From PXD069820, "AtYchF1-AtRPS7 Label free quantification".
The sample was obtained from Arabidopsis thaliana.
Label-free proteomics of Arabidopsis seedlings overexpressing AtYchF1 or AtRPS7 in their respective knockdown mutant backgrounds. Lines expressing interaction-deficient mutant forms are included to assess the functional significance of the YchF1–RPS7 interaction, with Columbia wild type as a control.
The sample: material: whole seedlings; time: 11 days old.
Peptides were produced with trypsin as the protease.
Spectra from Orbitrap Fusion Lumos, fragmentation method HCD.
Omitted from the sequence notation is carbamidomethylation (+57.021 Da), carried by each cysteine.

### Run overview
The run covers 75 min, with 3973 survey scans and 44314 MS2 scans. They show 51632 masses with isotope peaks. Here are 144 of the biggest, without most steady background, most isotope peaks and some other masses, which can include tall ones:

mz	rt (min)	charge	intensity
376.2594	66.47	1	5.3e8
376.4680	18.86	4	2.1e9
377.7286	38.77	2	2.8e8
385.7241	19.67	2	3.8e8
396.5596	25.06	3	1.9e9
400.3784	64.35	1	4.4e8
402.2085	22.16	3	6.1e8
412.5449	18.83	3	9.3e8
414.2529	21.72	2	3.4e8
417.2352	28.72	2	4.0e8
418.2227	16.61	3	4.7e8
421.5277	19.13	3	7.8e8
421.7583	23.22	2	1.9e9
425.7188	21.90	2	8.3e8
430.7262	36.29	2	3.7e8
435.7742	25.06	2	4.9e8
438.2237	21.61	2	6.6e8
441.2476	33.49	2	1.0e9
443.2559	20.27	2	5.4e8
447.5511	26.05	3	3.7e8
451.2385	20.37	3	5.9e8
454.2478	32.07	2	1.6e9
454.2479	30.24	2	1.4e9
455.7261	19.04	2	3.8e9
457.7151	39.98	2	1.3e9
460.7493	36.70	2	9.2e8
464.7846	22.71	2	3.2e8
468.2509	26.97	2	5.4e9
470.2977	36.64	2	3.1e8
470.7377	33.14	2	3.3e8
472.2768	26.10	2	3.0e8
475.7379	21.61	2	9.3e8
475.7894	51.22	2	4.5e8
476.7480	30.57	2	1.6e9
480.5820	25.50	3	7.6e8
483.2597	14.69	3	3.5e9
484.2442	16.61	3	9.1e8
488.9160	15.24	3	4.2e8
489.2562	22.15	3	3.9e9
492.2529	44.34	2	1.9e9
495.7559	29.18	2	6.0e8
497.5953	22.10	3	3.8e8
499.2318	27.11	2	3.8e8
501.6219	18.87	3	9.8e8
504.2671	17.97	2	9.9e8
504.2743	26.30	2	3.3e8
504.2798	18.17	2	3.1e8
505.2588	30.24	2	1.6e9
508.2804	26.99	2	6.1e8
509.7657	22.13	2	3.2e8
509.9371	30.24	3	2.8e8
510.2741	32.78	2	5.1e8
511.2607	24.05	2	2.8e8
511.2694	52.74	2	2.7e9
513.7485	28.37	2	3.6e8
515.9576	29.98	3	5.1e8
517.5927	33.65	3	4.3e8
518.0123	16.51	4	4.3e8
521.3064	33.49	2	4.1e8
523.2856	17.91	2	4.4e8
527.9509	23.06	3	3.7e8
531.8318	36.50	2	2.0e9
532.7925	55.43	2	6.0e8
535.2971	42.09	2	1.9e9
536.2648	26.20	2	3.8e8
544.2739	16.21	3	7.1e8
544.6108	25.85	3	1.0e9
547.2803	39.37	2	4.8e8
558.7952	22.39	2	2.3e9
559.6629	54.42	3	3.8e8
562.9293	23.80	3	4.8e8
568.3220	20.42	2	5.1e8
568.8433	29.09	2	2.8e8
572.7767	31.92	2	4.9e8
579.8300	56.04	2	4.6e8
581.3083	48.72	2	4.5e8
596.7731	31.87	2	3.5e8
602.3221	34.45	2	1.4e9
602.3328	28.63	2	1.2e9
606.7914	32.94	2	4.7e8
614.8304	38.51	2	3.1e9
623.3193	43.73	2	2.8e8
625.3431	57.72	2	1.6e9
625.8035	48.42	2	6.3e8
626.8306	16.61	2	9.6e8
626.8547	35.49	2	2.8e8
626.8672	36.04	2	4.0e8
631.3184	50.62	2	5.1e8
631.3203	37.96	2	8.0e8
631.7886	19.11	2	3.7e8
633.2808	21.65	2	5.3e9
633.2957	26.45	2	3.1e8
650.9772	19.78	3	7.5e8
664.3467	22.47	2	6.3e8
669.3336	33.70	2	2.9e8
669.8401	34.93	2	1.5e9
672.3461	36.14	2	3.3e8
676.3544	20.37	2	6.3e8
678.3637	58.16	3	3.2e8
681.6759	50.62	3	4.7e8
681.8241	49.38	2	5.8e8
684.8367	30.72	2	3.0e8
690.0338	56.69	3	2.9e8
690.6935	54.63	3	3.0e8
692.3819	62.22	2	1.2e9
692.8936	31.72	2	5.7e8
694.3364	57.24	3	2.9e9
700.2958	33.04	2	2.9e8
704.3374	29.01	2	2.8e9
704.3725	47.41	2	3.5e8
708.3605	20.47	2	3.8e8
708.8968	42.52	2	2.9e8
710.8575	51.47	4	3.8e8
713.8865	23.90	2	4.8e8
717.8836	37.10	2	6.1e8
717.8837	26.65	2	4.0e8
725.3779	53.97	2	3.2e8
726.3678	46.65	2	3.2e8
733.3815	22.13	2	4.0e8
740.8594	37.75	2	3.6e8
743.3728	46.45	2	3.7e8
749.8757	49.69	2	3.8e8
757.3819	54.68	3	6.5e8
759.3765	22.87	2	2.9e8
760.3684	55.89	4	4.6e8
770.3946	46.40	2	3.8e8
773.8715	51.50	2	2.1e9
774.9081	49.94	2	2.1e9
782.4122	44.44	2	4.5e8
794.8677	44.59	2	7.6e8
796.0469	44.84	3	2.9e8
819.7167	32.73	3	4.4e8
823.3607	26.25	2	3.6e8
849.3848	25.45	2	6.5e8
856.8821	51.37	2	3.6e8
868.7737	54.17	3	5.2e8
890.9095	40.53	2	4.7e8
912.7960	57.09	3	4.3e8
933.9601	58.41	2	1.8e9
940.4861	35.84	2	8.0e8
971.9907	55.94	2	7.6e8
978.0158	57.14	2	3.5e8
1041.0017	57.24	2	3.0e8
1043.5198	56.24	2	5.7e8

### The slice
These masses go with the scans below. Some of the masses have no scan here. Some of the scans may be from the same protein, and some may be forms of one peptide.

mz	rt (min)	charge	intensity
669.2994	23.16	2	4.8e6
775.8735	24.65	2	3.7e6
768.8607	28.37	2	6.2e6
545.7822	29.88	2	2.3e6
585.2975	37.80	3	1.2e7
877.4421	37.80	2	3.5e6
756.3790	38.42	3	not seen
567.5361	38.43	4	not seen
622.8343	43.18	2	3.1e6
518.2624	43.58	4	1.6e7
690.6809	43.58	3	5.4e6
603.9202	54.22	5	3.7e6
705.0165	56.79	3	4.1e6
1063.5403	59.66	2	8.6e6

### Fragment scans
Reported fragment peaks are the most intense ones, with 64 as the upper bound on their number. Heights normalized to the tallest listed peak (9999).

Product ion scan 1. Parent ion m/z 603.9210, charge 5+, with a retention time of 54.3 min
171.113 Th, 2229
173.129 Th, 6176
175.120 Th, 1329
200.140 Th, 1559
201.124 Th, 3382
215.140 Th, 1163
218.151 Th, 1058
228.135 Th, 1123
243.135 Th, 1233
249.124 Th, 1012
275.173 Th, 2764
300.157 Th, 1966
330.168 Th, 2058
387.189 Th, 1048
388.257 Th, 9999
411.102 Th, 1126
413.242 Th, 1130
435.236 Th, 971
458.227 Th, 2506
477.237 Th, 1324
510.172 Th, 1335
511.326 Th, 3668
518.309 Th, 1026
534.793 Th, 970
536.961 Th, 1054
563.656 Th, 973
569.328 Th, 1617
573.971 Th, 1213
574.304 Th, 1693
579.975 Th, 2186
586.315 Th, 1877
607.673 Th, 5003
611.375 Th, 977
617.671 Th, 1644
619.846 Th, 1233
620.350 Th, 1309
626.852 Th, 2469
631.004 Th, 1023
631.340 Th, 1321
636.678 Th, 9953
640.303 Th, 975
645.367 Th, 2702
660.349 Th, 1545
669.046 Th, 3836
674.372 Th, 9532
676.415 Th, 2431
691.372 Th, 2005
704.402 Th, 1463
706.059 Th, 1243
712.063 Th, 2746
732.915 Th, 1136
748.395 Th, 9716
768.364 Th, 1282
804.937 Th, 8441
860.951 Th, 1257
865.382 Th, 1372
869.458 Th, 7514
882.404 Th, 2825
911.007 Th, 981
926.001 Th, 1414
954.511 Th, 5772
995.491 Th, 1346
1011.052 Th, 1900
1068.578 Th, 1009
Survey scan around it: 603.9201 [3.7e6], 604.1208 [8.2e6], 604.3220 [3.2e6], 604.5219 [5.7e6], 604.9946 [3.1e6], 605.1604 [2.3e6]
Sequence: SLEFYQNILGLEINEARPHDKLPYR - confident, 99%
Peak identities: {"LG internal": 171.11, "a2": 173.13, "y1": 175.12, "NI-CO internal": 200.14, "b2": 201.12, "LE-CO internal": 215.14, "NI internal": 228.14, "LE internal": 243.14, "GLE internal": 300.16, "b3": 330.17, "LGLE internal": 413.24, "y3": 435.24, "b4": 477.24, "y13+++": 536.96, "y14+++": 579.98, "y15+++": 617.67, "y10++": 626.85, "y16+++": 636.68, "b5": 640.30, "y17+++": 674.37, "y5": 676.42, "y11++": 691.37, "y18+++": 712.06, "y12++": 748.40, "b6": 768.36, "y13++": 804.94, "y14-NH3++": 860.95, "b7-NH3": 865.38, "y14++": 869.46, "b7": 882.40, "y15++": 926.00, "y16++": 954.51, "b8": 995.49, "y17++": 1011.05}

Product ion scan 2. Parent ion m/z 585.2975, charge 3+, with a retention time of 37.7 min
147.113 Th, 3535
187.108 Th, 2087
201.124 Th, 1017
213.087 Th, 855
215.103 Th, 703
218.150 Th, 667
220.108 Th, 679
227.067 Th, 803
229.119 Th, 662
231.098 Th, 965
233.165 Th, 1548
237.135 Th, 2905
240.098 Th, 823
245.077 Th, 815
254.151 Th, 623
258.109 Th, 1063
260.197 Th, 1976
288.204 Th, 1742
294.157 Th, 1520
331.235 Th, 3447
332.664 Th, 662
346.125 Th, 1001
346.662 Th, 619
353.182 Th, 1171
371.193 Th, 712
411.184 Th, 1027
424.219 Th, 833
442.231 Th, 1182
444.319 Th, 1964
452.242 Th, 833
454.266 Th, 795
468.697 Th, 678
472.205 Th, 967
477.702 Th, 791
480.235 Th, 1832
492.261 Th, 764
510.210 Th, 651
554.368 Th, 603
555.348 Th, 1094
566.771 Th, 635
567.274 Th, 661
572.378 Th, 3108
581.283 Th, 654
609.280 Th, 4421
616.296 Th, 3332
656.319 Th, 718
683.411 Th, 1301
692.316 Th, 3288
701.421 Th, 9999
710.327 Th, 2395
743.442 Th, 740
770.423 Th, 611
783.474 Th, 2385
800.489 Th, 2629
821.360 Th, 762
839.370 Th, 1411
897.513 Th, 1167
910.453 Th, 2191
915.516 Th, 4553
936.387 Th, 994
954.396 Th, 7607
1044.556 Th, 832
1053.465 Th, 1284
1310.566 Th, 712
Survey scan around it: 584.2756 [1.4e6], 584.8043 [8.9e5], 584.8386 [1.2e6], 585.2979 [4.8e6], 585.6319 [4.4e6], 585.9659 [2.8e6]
Sequence: VHGWETEDVEQIAIK - confident, 99%
Peak identities: {"y1": 147.11, "DV-CO internal": 187.11, "VE-CO internal": 201.12, "ET-H2O internal": 213.09, "DV internal": 215.10, "ED-H2O internal": 227.07, "VE internal": 229.12, "ET internal": 231.10, "b2": 237.14, "EQ-H2O internal": 240.10, "ED internal": 245.08, "EQ internal": 258.11, "y2": 260.20, "b3": 294.16, "y3": 331.24, "TED internal": 346.13, "b6-H2O++": 346.66, "EQI-H2O internal": 353.18, "EQI internal": 371.19, "b7-H2O++": 411.18, "EQIA internal": 442.23, "y4": 444.32, "a4": 452.24, "b8-H2O++": 468.70, "DVEQ internal": 472.21, "b8++": 477.70, "b4": 480.24, "HGWE internal": 510.21, "y5-NH3": 555.35, "y5": 572.38, "a5": 581.28, "b5": 609.28, "y6-H2O": 683.41, "b6-H2O": 692.32, "y6": 701.42, "b6": 710.33, "y7": 800.49, "b7-H2O": 821.36, "b7": 839.37, "y8-H2O": 897.51, "y8": 915.52, "b8-H2O": 936.39, "b8": 954.40, "y9": 1044.56, "b9": 1053.47, "b11": 1310.57}

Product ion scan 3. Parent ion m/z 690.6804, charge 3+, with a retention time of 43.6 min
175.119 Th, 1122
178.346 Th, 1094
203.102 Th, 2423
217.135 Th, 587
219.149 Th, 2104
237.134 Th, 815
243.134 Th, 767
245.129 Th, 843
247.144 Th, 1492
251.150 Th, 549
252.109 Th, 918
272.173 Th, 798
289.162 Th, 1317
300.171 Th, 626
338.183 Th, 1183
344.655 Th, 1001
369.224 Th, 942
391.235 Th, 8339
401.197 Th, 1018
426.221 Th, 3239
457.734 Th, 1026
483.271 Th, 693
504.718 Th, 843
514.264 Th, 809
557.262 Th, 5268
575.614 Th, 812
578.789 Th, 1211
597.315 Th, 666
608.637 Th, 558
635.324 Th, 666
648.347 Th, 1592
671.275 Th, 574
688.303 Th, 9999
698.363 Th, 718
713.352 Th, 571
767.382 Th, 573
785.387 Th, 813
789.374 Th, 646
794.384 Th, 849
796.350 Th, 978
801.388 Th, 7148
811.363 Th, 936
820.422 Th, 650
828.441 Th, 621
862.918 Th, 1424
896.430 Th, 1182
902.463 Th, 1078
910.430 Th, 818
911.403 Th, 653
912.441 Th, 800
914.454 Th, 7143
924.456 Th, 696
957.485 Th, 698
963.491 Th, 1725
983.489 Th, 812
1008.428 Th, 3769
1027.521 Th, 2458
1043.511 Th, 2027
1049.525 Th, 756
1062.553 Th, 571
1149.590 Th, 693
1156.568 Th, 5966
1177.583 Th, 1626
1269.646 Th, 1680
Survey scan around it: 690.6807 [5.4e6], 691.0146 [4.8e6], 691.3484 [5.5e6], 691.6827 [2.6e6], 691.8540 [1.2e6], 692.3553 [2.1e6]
Sequence: FVVHNTSELELLMMHNR - confident, 99%
Peak identities: {"y1": 175.12, "a2": 219.15, "VH internal": 237.13, "EL internal": 243.13, "b2": 247.14, "HN internal": 252.11, "y2": 289.16, "y5++": 344.66, "y6++": 401.20, "y3": 426.22, "y7++": 457.73, "b4": 483.27, "b9++": 514.26, "y4": 557.26, "y14+++": 575.61, "b10++": 578.79, "b5": 597.32, "y15+++": 608.64, "b11++": 635.32, "y5-NH3": 671.28, "y5": 688.30, "b6": 698.36, "b7-H2O": 767.38, "b7": 785.39, "y13++": 794.38, "y6": 801.39, "y14++": 862.92, "b8-H2O": 896.43, "y15++": 912.44, "b9": 1027.52, "y8": 1043.51, "b10": 1156.57, "b11": 1269.65}
Further peaks fit a co-eluting peptide: HLPVSNISDVPDLDDDYR, charge 3, m/z 690.67; its peaks: b2 251.15, y2 338.18, b6 648.35, y6 796.35, b9 963.49, y8 1008.43, b10 1062.55

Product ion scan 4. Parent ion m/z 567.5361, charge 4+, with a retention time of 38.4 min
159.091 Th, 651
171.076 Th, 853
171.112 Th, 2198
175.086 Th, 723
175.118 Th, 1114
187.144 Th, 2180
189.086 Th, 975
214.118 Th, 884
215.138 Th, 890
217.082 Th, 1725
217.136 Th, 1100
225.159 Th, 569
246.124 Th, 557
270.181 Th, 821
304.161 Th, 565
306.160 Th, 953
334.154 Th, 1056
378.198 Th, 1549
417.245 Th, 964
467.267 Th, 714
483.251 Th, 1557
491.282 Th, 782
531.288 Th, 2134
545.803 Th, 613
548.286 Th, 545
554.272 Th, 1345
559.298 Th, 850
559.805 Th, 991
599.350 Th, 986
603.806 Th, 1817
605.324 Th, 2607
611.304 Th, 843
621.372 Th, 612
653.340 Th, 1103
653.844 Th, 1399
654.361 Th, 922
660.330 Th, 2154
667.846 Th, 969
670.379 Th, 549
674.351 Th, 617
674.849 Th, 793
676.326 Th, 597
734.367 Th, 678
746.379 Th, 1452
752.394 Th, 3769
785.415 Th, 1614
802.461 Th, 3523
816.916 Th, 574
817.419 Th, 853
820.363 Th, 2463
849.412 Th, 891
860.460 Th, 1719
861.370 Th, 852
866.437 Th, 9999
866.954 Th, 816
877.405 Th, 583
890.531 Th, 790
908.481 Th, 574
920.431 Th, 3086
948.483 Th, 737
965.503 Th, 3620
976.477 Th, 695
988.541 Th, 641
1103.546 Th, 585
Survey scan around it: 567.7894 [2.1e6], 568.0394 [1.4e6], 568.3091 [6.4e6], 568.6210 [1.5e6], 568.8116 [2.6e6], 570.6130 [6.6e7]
Sequence: TDYGVVGVHHVGLLCENLER - confident, 99%
Peak identities: {"y1": 175.12, "a2": 189.09, "b2": 217.08, "VGL internal": 270.18, "y2": 304.16, "y3": 417.25, "y4": 531.29, "b12++": 611.30, "y5": 660.33, "b13++": 667.85, "y14++": 816.92, "y14++ isotope": 817.42, "y6": 820.36, "y9": 1103.55}

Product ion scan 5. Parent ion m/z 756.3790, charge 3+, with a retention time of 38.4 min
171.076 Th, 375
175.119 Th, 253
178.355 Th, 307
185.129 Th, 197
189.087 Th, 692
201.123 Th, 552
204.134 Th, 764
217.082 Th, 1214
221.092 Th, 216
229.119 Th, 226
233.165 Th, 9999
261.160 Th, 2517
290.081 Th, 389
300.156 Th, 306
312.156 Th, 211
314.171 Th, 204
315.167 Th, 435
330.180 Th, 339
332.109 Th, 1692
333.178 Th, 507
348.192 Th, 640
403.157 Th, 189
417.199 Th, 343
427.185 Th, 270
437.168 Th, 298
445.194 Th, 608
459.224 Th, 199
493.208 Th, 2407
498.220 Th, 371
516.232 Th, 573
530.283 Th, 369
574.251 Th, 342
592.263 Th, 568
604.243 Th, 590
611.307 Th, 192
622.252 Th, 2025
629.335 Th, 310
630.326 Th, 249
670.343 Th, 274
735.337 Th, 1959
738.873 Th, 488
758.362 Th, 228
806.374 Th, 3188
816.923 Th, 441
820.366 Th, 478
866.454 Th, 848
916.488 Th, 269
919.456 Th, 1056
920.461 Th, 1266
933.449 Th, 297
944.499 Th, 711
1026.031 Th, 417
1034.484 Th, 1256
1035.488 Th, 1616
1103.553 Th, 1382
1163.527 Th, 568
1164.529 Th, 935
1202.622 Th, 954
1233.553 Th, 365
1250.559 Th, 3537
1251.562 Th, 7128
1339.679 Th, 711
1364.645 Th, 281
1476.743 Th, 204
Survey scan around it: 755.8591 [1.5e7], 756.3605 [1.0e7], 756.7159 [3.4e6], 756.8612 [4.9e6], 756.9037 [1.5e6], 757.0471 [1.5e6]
The same neutral mass as scan 4, at another charge and at about the same time. The peaks in common include that scan's b2, b12++, y1, y6, y9 and y14++.
Sequence: TDYGVVGVHHVGLLCENLER - confident, 99%
Peak identities: {"y1": 175.12, "a2": 189.09, "b2": 217.08, "b4": 437.17, "b12++": 611.31, "y11++": 670.34, "y12++": 738.87, "y14++": 816.92, "y6": 820.37, "y15++": 866.45, "y7": 933.45, "y17++": 944.50, "y18++": 1026.03, "y9": 1103.55, "y10": 1202.62, "y11": 1339.68, "y12": 1476.74}

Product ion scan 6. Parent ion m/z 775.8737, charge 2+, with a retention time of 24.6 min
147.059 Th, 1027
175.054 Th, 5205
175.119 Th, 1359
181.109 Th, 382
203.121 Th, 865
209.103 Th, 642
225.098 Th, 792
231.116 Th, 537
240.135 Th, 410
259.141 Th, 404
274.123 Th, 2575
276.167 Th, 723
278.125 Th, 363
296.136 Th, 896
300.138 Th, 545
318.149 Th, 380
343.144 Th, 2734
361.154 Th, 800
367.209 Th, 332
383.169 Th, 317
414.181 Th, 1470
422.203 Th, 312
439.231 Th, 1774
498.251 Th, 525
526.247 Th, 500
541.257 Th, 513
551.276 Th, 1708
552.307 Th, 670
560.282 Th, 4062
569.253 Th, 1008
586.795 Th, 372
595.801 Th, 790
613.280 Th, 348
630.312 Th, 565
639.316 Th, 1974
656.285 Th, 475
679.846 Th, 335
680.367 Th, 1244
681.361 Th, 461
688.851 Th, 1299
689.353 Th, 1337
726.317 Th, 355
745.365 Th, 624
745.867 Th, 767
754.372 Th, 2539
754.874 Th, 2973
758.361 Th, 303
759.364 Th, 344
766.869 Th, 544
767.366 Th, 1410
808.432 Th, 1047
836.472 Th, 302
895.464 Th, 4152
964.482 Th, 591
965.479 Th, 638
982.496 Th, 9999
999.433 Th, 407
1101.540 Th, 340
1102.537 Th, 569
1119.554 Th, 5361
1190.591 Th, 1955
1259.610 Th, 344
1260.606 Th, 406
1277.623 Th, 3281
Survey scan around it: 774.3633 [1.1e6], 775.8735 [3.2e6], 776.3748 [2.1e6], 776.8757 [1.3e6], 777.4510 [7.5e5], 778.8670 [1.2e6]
Sequence: none found

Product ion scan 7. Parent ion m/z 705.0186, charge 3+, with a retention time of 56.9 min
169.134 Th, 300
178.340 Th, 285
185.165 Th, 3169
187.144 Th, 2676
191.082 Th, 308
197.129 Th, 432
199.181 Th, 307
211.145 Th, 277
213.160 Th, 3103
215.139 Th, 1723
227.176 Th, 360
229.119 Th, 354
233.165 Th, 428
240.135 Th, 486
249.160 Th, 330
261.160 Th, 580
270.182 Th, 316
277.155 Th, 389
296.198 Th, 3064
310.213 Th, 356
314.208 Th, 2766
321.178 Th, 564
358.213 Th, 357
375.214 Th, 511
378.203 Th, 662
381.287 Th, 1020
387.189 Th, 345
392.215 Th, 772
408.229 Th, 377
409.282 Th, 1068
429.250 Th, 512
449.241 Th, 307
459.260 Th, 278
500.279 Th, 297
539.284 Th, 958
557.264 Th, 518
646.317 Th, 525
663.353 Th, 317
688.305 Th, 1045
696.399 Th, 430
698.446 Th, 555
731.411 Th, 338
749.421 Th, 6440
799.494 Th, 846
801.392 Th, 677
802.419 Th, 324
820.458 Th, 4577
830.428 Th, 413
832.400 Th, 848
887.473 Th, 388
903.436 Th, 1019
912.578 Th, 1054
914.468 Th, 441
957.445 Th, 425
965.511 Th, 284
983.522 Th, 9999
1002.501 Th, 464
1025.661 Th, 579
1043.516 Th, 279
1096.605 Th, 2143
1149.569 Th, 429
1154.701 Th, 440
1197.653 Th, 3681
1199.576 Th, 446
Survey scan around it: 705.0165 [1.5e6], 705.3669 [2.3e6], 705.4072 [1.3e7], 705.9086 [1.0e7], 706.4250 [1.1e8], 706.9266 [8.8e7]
Sequence: [Carbamyl]-FVVHNTSELELLMMHNR - doubtful, 35%
Peak identities: {"b1": 191.08, "y4": 557.26, "y5": 688.31, "y6": 801.39, "y7": 914.47, "b8": 957.45, "y8": 1043.52, "b10": 1199.58}

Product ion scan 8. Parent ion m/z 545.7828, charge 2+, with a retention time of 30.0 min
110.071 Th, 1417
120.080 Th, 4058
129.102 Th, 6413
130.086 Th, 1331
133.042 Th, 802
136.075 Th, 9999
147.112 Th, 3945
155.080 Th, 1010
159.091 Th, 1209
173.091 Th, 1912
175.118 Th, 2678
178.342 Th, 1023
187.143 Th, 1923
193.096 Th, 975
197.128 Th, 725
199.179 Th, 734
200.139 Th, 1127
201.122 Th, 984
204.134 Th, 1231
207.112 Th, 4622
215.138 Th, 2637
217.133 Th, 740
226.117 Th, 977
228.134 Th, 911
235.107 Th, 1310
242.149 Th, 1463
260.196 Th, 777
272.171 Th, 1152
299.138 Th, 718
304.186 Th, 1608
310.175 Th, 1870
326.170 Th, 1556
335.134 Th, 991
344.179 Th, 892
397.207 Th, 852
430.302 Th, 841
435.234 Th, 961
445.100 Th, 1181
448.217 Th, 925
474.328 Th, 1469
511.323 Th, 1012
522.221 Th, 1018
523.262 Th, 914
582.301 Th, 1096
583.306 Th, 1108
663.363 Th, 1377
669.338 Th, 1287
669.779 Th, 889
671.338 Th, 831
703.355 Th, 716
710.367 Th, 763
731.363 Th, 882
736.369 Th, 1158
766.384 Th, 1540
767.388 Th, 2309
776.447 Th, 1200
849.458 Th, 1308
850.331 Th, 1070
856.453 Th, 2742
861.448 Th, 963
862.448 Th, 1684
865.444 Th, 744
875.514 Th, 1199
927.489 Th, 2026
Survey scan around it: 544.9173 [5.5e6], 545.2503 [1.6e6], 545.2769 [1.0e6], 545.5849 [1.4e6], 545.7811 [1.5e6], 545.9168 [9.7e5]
Sequence: YAGYNLVYK - confident, 99%
Peak identities: {"y1-H2O": 129.10, "y1-NH3": 130.09, "immonium Y": 136.08, "y1": 147.11, "a2": 207.11, "b2": 235.11, "y2": 310.18, "GYN internal": 335.13, "GYNL internal": 448.22, "y7": 856.45, "y8": 927.49}
Further peaks fit a co-eluting peptide: QACDKFDPSFYPR, charge 3, m/z 544.25; its peaks: y1 175.12, y2 272.17, y3 435.23, y4 582.30, y5 669.34, y6 766.38

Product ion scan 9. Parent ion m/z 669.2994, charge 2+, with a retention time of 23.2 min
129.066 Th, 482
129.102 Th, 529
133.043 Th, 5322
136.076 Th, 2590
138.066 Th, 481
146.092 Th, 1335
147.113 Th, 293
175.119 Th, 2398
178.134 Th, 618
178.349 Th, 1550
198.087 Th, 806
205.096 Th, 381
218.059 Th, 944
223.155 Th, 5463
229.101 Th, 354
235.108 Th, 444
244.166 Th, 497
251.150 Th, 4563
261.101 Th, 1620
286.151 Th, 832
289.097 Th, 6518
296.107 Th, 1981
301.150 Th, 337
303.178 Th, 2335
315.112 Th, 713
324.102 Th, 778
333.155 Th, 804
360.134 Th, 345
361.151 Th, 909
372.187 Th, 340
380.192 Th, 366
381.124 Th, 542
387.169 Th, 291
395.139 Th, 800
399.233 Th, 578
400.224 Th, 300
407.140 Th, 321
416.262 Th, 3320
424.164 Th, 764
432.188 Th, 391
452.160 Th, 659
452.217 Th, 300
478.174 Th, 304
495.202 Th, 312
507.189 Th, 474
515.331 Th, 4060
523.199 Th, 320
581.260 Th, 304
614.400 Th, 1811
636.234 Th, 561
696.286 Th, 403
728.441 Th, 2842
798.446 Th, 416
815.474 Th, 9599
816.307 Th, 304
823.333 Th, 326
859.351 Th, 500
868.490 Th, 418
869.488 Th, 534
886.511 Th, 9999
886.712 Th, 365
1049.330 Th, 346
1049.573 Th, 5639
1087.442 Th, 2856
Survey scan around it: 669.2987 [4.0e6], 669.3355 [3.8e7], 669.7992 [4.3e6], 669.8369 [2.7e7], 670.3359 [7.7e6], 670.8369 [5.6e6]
Sequence: HLPMYDEMSSK - confident, 99%
Peak identities: {"y1-H2O": 129.10, "immonium Y": 136.08, "y1": 147.11, "a2": 223.16, "b2": 251.15, "y4": 452.22, "y5": 581.26, "y6": 696.29, "y7": 859.35, "y9": 1087.44}
Further peaks fit a co-eluting peptide: AGCYASNVVIQR, charge 2, m/z 669.34; its peaks: b2 129.07, y1 175.12, b3 289.10, y2 303.18, y3 416.26, b4 452.16, y4 515.33, b5 523.20, y5 614.40, y6 728.44, y7 815.47, y8 886.51, y9 1049.57

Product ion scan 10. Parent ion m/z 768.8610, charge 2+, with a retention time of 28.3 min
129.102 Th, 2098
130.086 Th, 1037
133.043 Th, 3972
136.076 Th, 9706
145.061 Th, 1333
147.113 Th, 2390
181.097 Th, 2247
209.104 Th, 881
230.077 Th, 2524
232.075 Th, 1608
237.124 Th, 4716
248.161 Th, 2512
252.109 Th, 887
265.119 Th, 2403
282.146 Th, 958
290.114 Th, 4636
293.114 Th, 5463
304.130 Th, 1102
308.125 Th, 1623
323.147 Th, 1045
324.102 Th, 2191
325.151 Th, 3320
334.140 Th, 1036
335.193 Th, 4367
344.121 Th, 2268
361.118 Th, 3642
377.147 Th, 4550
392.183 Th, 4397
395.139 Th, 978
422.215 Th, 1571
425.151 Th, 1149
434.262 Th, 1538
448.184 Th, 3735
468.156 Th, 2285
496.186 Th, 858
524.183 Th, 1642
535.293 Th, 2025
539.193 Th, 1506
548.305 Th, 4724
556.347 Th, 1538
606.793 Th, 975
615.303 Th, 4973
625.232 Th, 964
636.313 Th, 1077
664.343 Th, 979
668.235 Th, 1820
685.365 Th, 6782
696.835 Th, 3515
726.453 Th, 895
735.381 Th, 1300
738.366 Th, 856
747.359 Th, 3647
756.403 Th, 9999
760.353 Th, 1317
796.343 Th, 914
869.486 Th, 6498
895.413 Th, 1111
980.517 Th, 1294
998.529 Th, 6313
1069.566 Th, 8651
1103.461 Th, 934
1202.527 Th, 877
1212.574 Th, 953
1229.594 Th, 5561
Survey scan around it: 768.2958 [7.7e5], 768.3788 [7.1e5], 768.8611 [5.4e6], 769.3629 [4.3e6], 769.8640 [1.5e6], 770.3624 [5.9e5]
Sequence: [Carbamyl]-TYCAEIAHNVSTK - fairly confident, 90%
Peak identities: {"y1-H2O": 129.10, "y1-NH3": 130.09, "immonium C(cam)": 133.04, "immonium Y": 136.08, "b1": 145.06, "y1": 147.11, "AH internal": 209.10, "CA internal": 232.08, "y2": 248.16, "HN internal": 252.11, "b2-H2O": 290.11, "b2": 308.13, "AHN internal": 323.15, "YC internal": 324.10, "y3": 335.19, "CAE internal": 361.12, "YCA internal": 395.14, "AHNV internal": 422.22, "y4": 434.26, "b3": 468.16, "YCAE internal": 524.18, "b4": 539.19, "y5": 548.31, "y11-NH3++": 606.79, "y11++": 615.30, "b5": 668.24, "y6": 685.37, "y12++": 696.84, "y7": 756.40, "prec-NH3++": 760.35, "y8": 869.49, "y9-H2O": 980.52, "y9": 998.53, "y10": 1069.57, "b9": 1103.46, "b10": 1202.53, "y11-NH3": 1212.57, "y11": 1229.59}

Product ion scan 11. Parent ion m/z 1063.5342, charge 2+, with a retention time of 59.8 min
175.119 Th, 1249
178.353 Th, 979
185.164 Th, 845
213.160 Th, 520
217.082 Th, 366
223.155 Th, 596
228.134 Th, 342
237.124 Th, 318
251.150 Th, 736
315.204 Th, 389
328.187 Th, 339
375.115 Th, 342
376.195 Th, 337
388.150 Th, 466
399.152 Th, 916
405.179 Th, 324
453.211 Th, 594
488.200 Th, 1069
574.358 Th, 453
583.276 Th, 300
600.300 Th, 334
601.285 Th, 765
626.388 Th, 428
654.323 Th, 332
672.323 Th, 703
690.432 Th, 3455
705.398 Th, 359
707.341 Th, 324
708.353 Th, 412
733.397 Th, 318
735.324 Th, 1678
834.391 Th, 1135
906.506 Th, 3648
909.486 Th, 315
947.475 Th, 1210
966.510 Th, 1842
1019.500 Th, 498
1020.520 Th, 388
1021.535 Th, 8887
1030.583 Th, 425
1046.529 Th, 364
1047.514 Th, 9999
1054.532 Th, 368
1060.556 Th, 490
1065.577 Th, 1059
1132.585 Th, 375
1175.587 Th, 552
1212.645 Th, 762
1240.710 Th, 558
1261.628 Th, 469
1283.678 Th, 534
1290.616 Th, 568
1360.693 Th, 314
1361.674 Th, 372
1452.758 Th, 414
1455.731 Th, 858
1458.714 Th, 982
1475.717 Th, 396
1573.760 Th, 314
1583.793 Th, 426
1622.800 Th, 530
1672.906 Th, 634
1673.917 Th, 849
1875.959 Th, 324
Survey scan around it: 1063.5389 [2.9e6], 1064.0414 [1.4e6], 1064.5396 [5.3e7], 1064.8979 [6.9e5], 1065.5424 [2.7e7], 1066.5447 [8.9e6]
Sequence: LVDTNGAGDAFVGGFMSQLVK - confident, 99%
Peak identities: {"a2": 185.16, "b2": 213.16, "b3": 328.19, "y5": 574.36, "b6-NH3": 583.28, "b6": 600.30, "y6": 705.40, "y8": 909.49, "y9": 966.51, "prec-H2O++": 1054.53, "y10": 1065.58, "y11": 1212.65, "y12": 1283.68, "y14": 1455.73, "y16": 1583.79}

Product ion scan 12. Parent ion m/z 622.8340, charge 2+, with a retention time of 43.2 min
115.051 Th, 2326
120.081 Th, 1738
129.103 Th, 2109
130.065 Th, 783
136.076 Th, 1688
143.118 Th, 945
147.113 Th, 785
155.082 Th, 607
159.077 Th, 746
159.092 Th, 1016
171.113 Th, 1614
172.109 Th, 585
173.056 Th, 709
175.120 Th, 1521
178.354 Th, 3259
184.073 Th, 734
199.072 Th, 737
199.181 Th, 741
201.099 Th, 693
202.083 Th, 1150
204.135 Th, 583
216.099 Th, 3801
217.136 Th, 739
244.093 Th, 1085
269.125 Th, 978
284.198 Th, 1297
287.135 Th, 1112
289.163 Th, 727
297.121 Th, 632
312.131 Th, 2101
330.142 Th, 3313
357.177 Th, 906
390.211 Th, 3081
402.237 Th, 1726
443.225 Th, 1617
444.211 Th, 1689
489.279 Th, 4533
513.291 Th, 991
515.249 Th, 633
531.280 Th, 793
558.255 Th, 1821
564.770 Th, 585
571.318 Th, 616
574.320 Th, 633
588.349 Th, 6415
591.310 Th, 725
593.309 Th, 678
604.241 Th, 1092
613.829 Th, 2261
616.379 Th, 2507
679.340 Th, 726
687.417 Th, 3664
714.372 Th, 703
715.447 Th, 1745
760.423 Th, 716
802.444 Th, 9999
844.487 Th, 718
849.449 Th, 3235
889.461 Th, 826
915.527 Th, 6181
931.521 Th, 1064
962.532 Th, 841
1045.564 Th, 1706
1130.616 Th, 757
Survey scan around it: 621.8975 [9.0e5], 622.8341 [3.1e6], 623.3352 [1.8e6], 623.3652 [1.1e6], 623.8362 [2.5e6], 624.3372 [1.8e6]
Sequence: [Carbamyl]-ASQLDVVVTNR - fairly confident, 90%
Peak identities: {"b1": 115.05, "y1": 175.12, "b2-H2O": 184.07, "b2": 202.08, "SQ internal": 216.10, "y2": 289.16, "b3-H2O": 312.13, "b3": 330.14, "QLD internal": 357.18, "y3": 390.21, "b4": 443.23, "SQLD internal": 444.21, "y4": 489.28, "y9-H2O++": 513.29, "b5": 558.26, "y5-NH3": 571.32, "y5": 588.35, "prec-H2O++": 613.83, "y6": 687.42, "y7": 802.44, "y8": 915.53, "y10": 1130.62}

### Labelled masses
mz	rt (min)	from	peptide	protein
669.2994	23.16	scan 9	HLPMYDEMSSK	ADK2
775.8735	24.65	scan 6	unassigned	-
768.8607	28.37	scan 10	[Carbamyl]-TYCAEIAHNVSTK	RPL32A
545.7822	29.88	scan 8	YAGYNLVYK	EXLB1
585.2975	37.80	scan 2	VHGWETEDVEQIAIK	ADK2
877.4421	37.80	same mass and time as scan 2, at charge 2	VHGWETEDVEQIAIK	ADK2
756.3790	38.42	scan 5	TDYGVVGVHHVGLLCENLER	GLXI-LIKE
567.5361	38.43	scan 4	TDYGVVGVHHVGLLCENLER	GLXI-LIKE
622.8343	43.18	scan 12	[Carbamyl]-ASQLDVVVTNR	RPL32A
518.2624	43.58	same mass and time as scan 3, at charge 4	FVVHNTSELELLMMHNR	RPL32A
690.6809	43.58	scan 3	FVVHNTSELELLMMHNR	RPL32A
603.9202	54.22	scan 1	SLEFYQNILGLEINEARPHDKLPYR	GLXI-LIKE
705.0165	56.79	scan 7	[Carbamyl]-FVVHNTSELELLMMHNR (only a guess)	RPL32A, if the peptide is right
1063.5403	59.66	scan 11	LVDTNGAGDAFVGGFMSQLVK	ADK2

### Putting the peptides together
- Scans 1, 4 and 5: 2 peptides of At5g57040 (GLXI-LIKE, Q9LTR8). These scans cover residues 72-116 of its 197 residues.
- Scans 2, 9 and 11: 3 peptides of Adenosine kinase 2 (ADK2, Q9LZG0). These scans cover residues 47-57, 233-247 and 292-312 of its 345 residues.
- Scans 3, 10 and 12: 3 peptides of Large ribosomal subunit protein eL32z (RPL32A, P49211). These scans cover residues 75-104 and 113-123 of its 133 residues. Scan 7 may belong here too.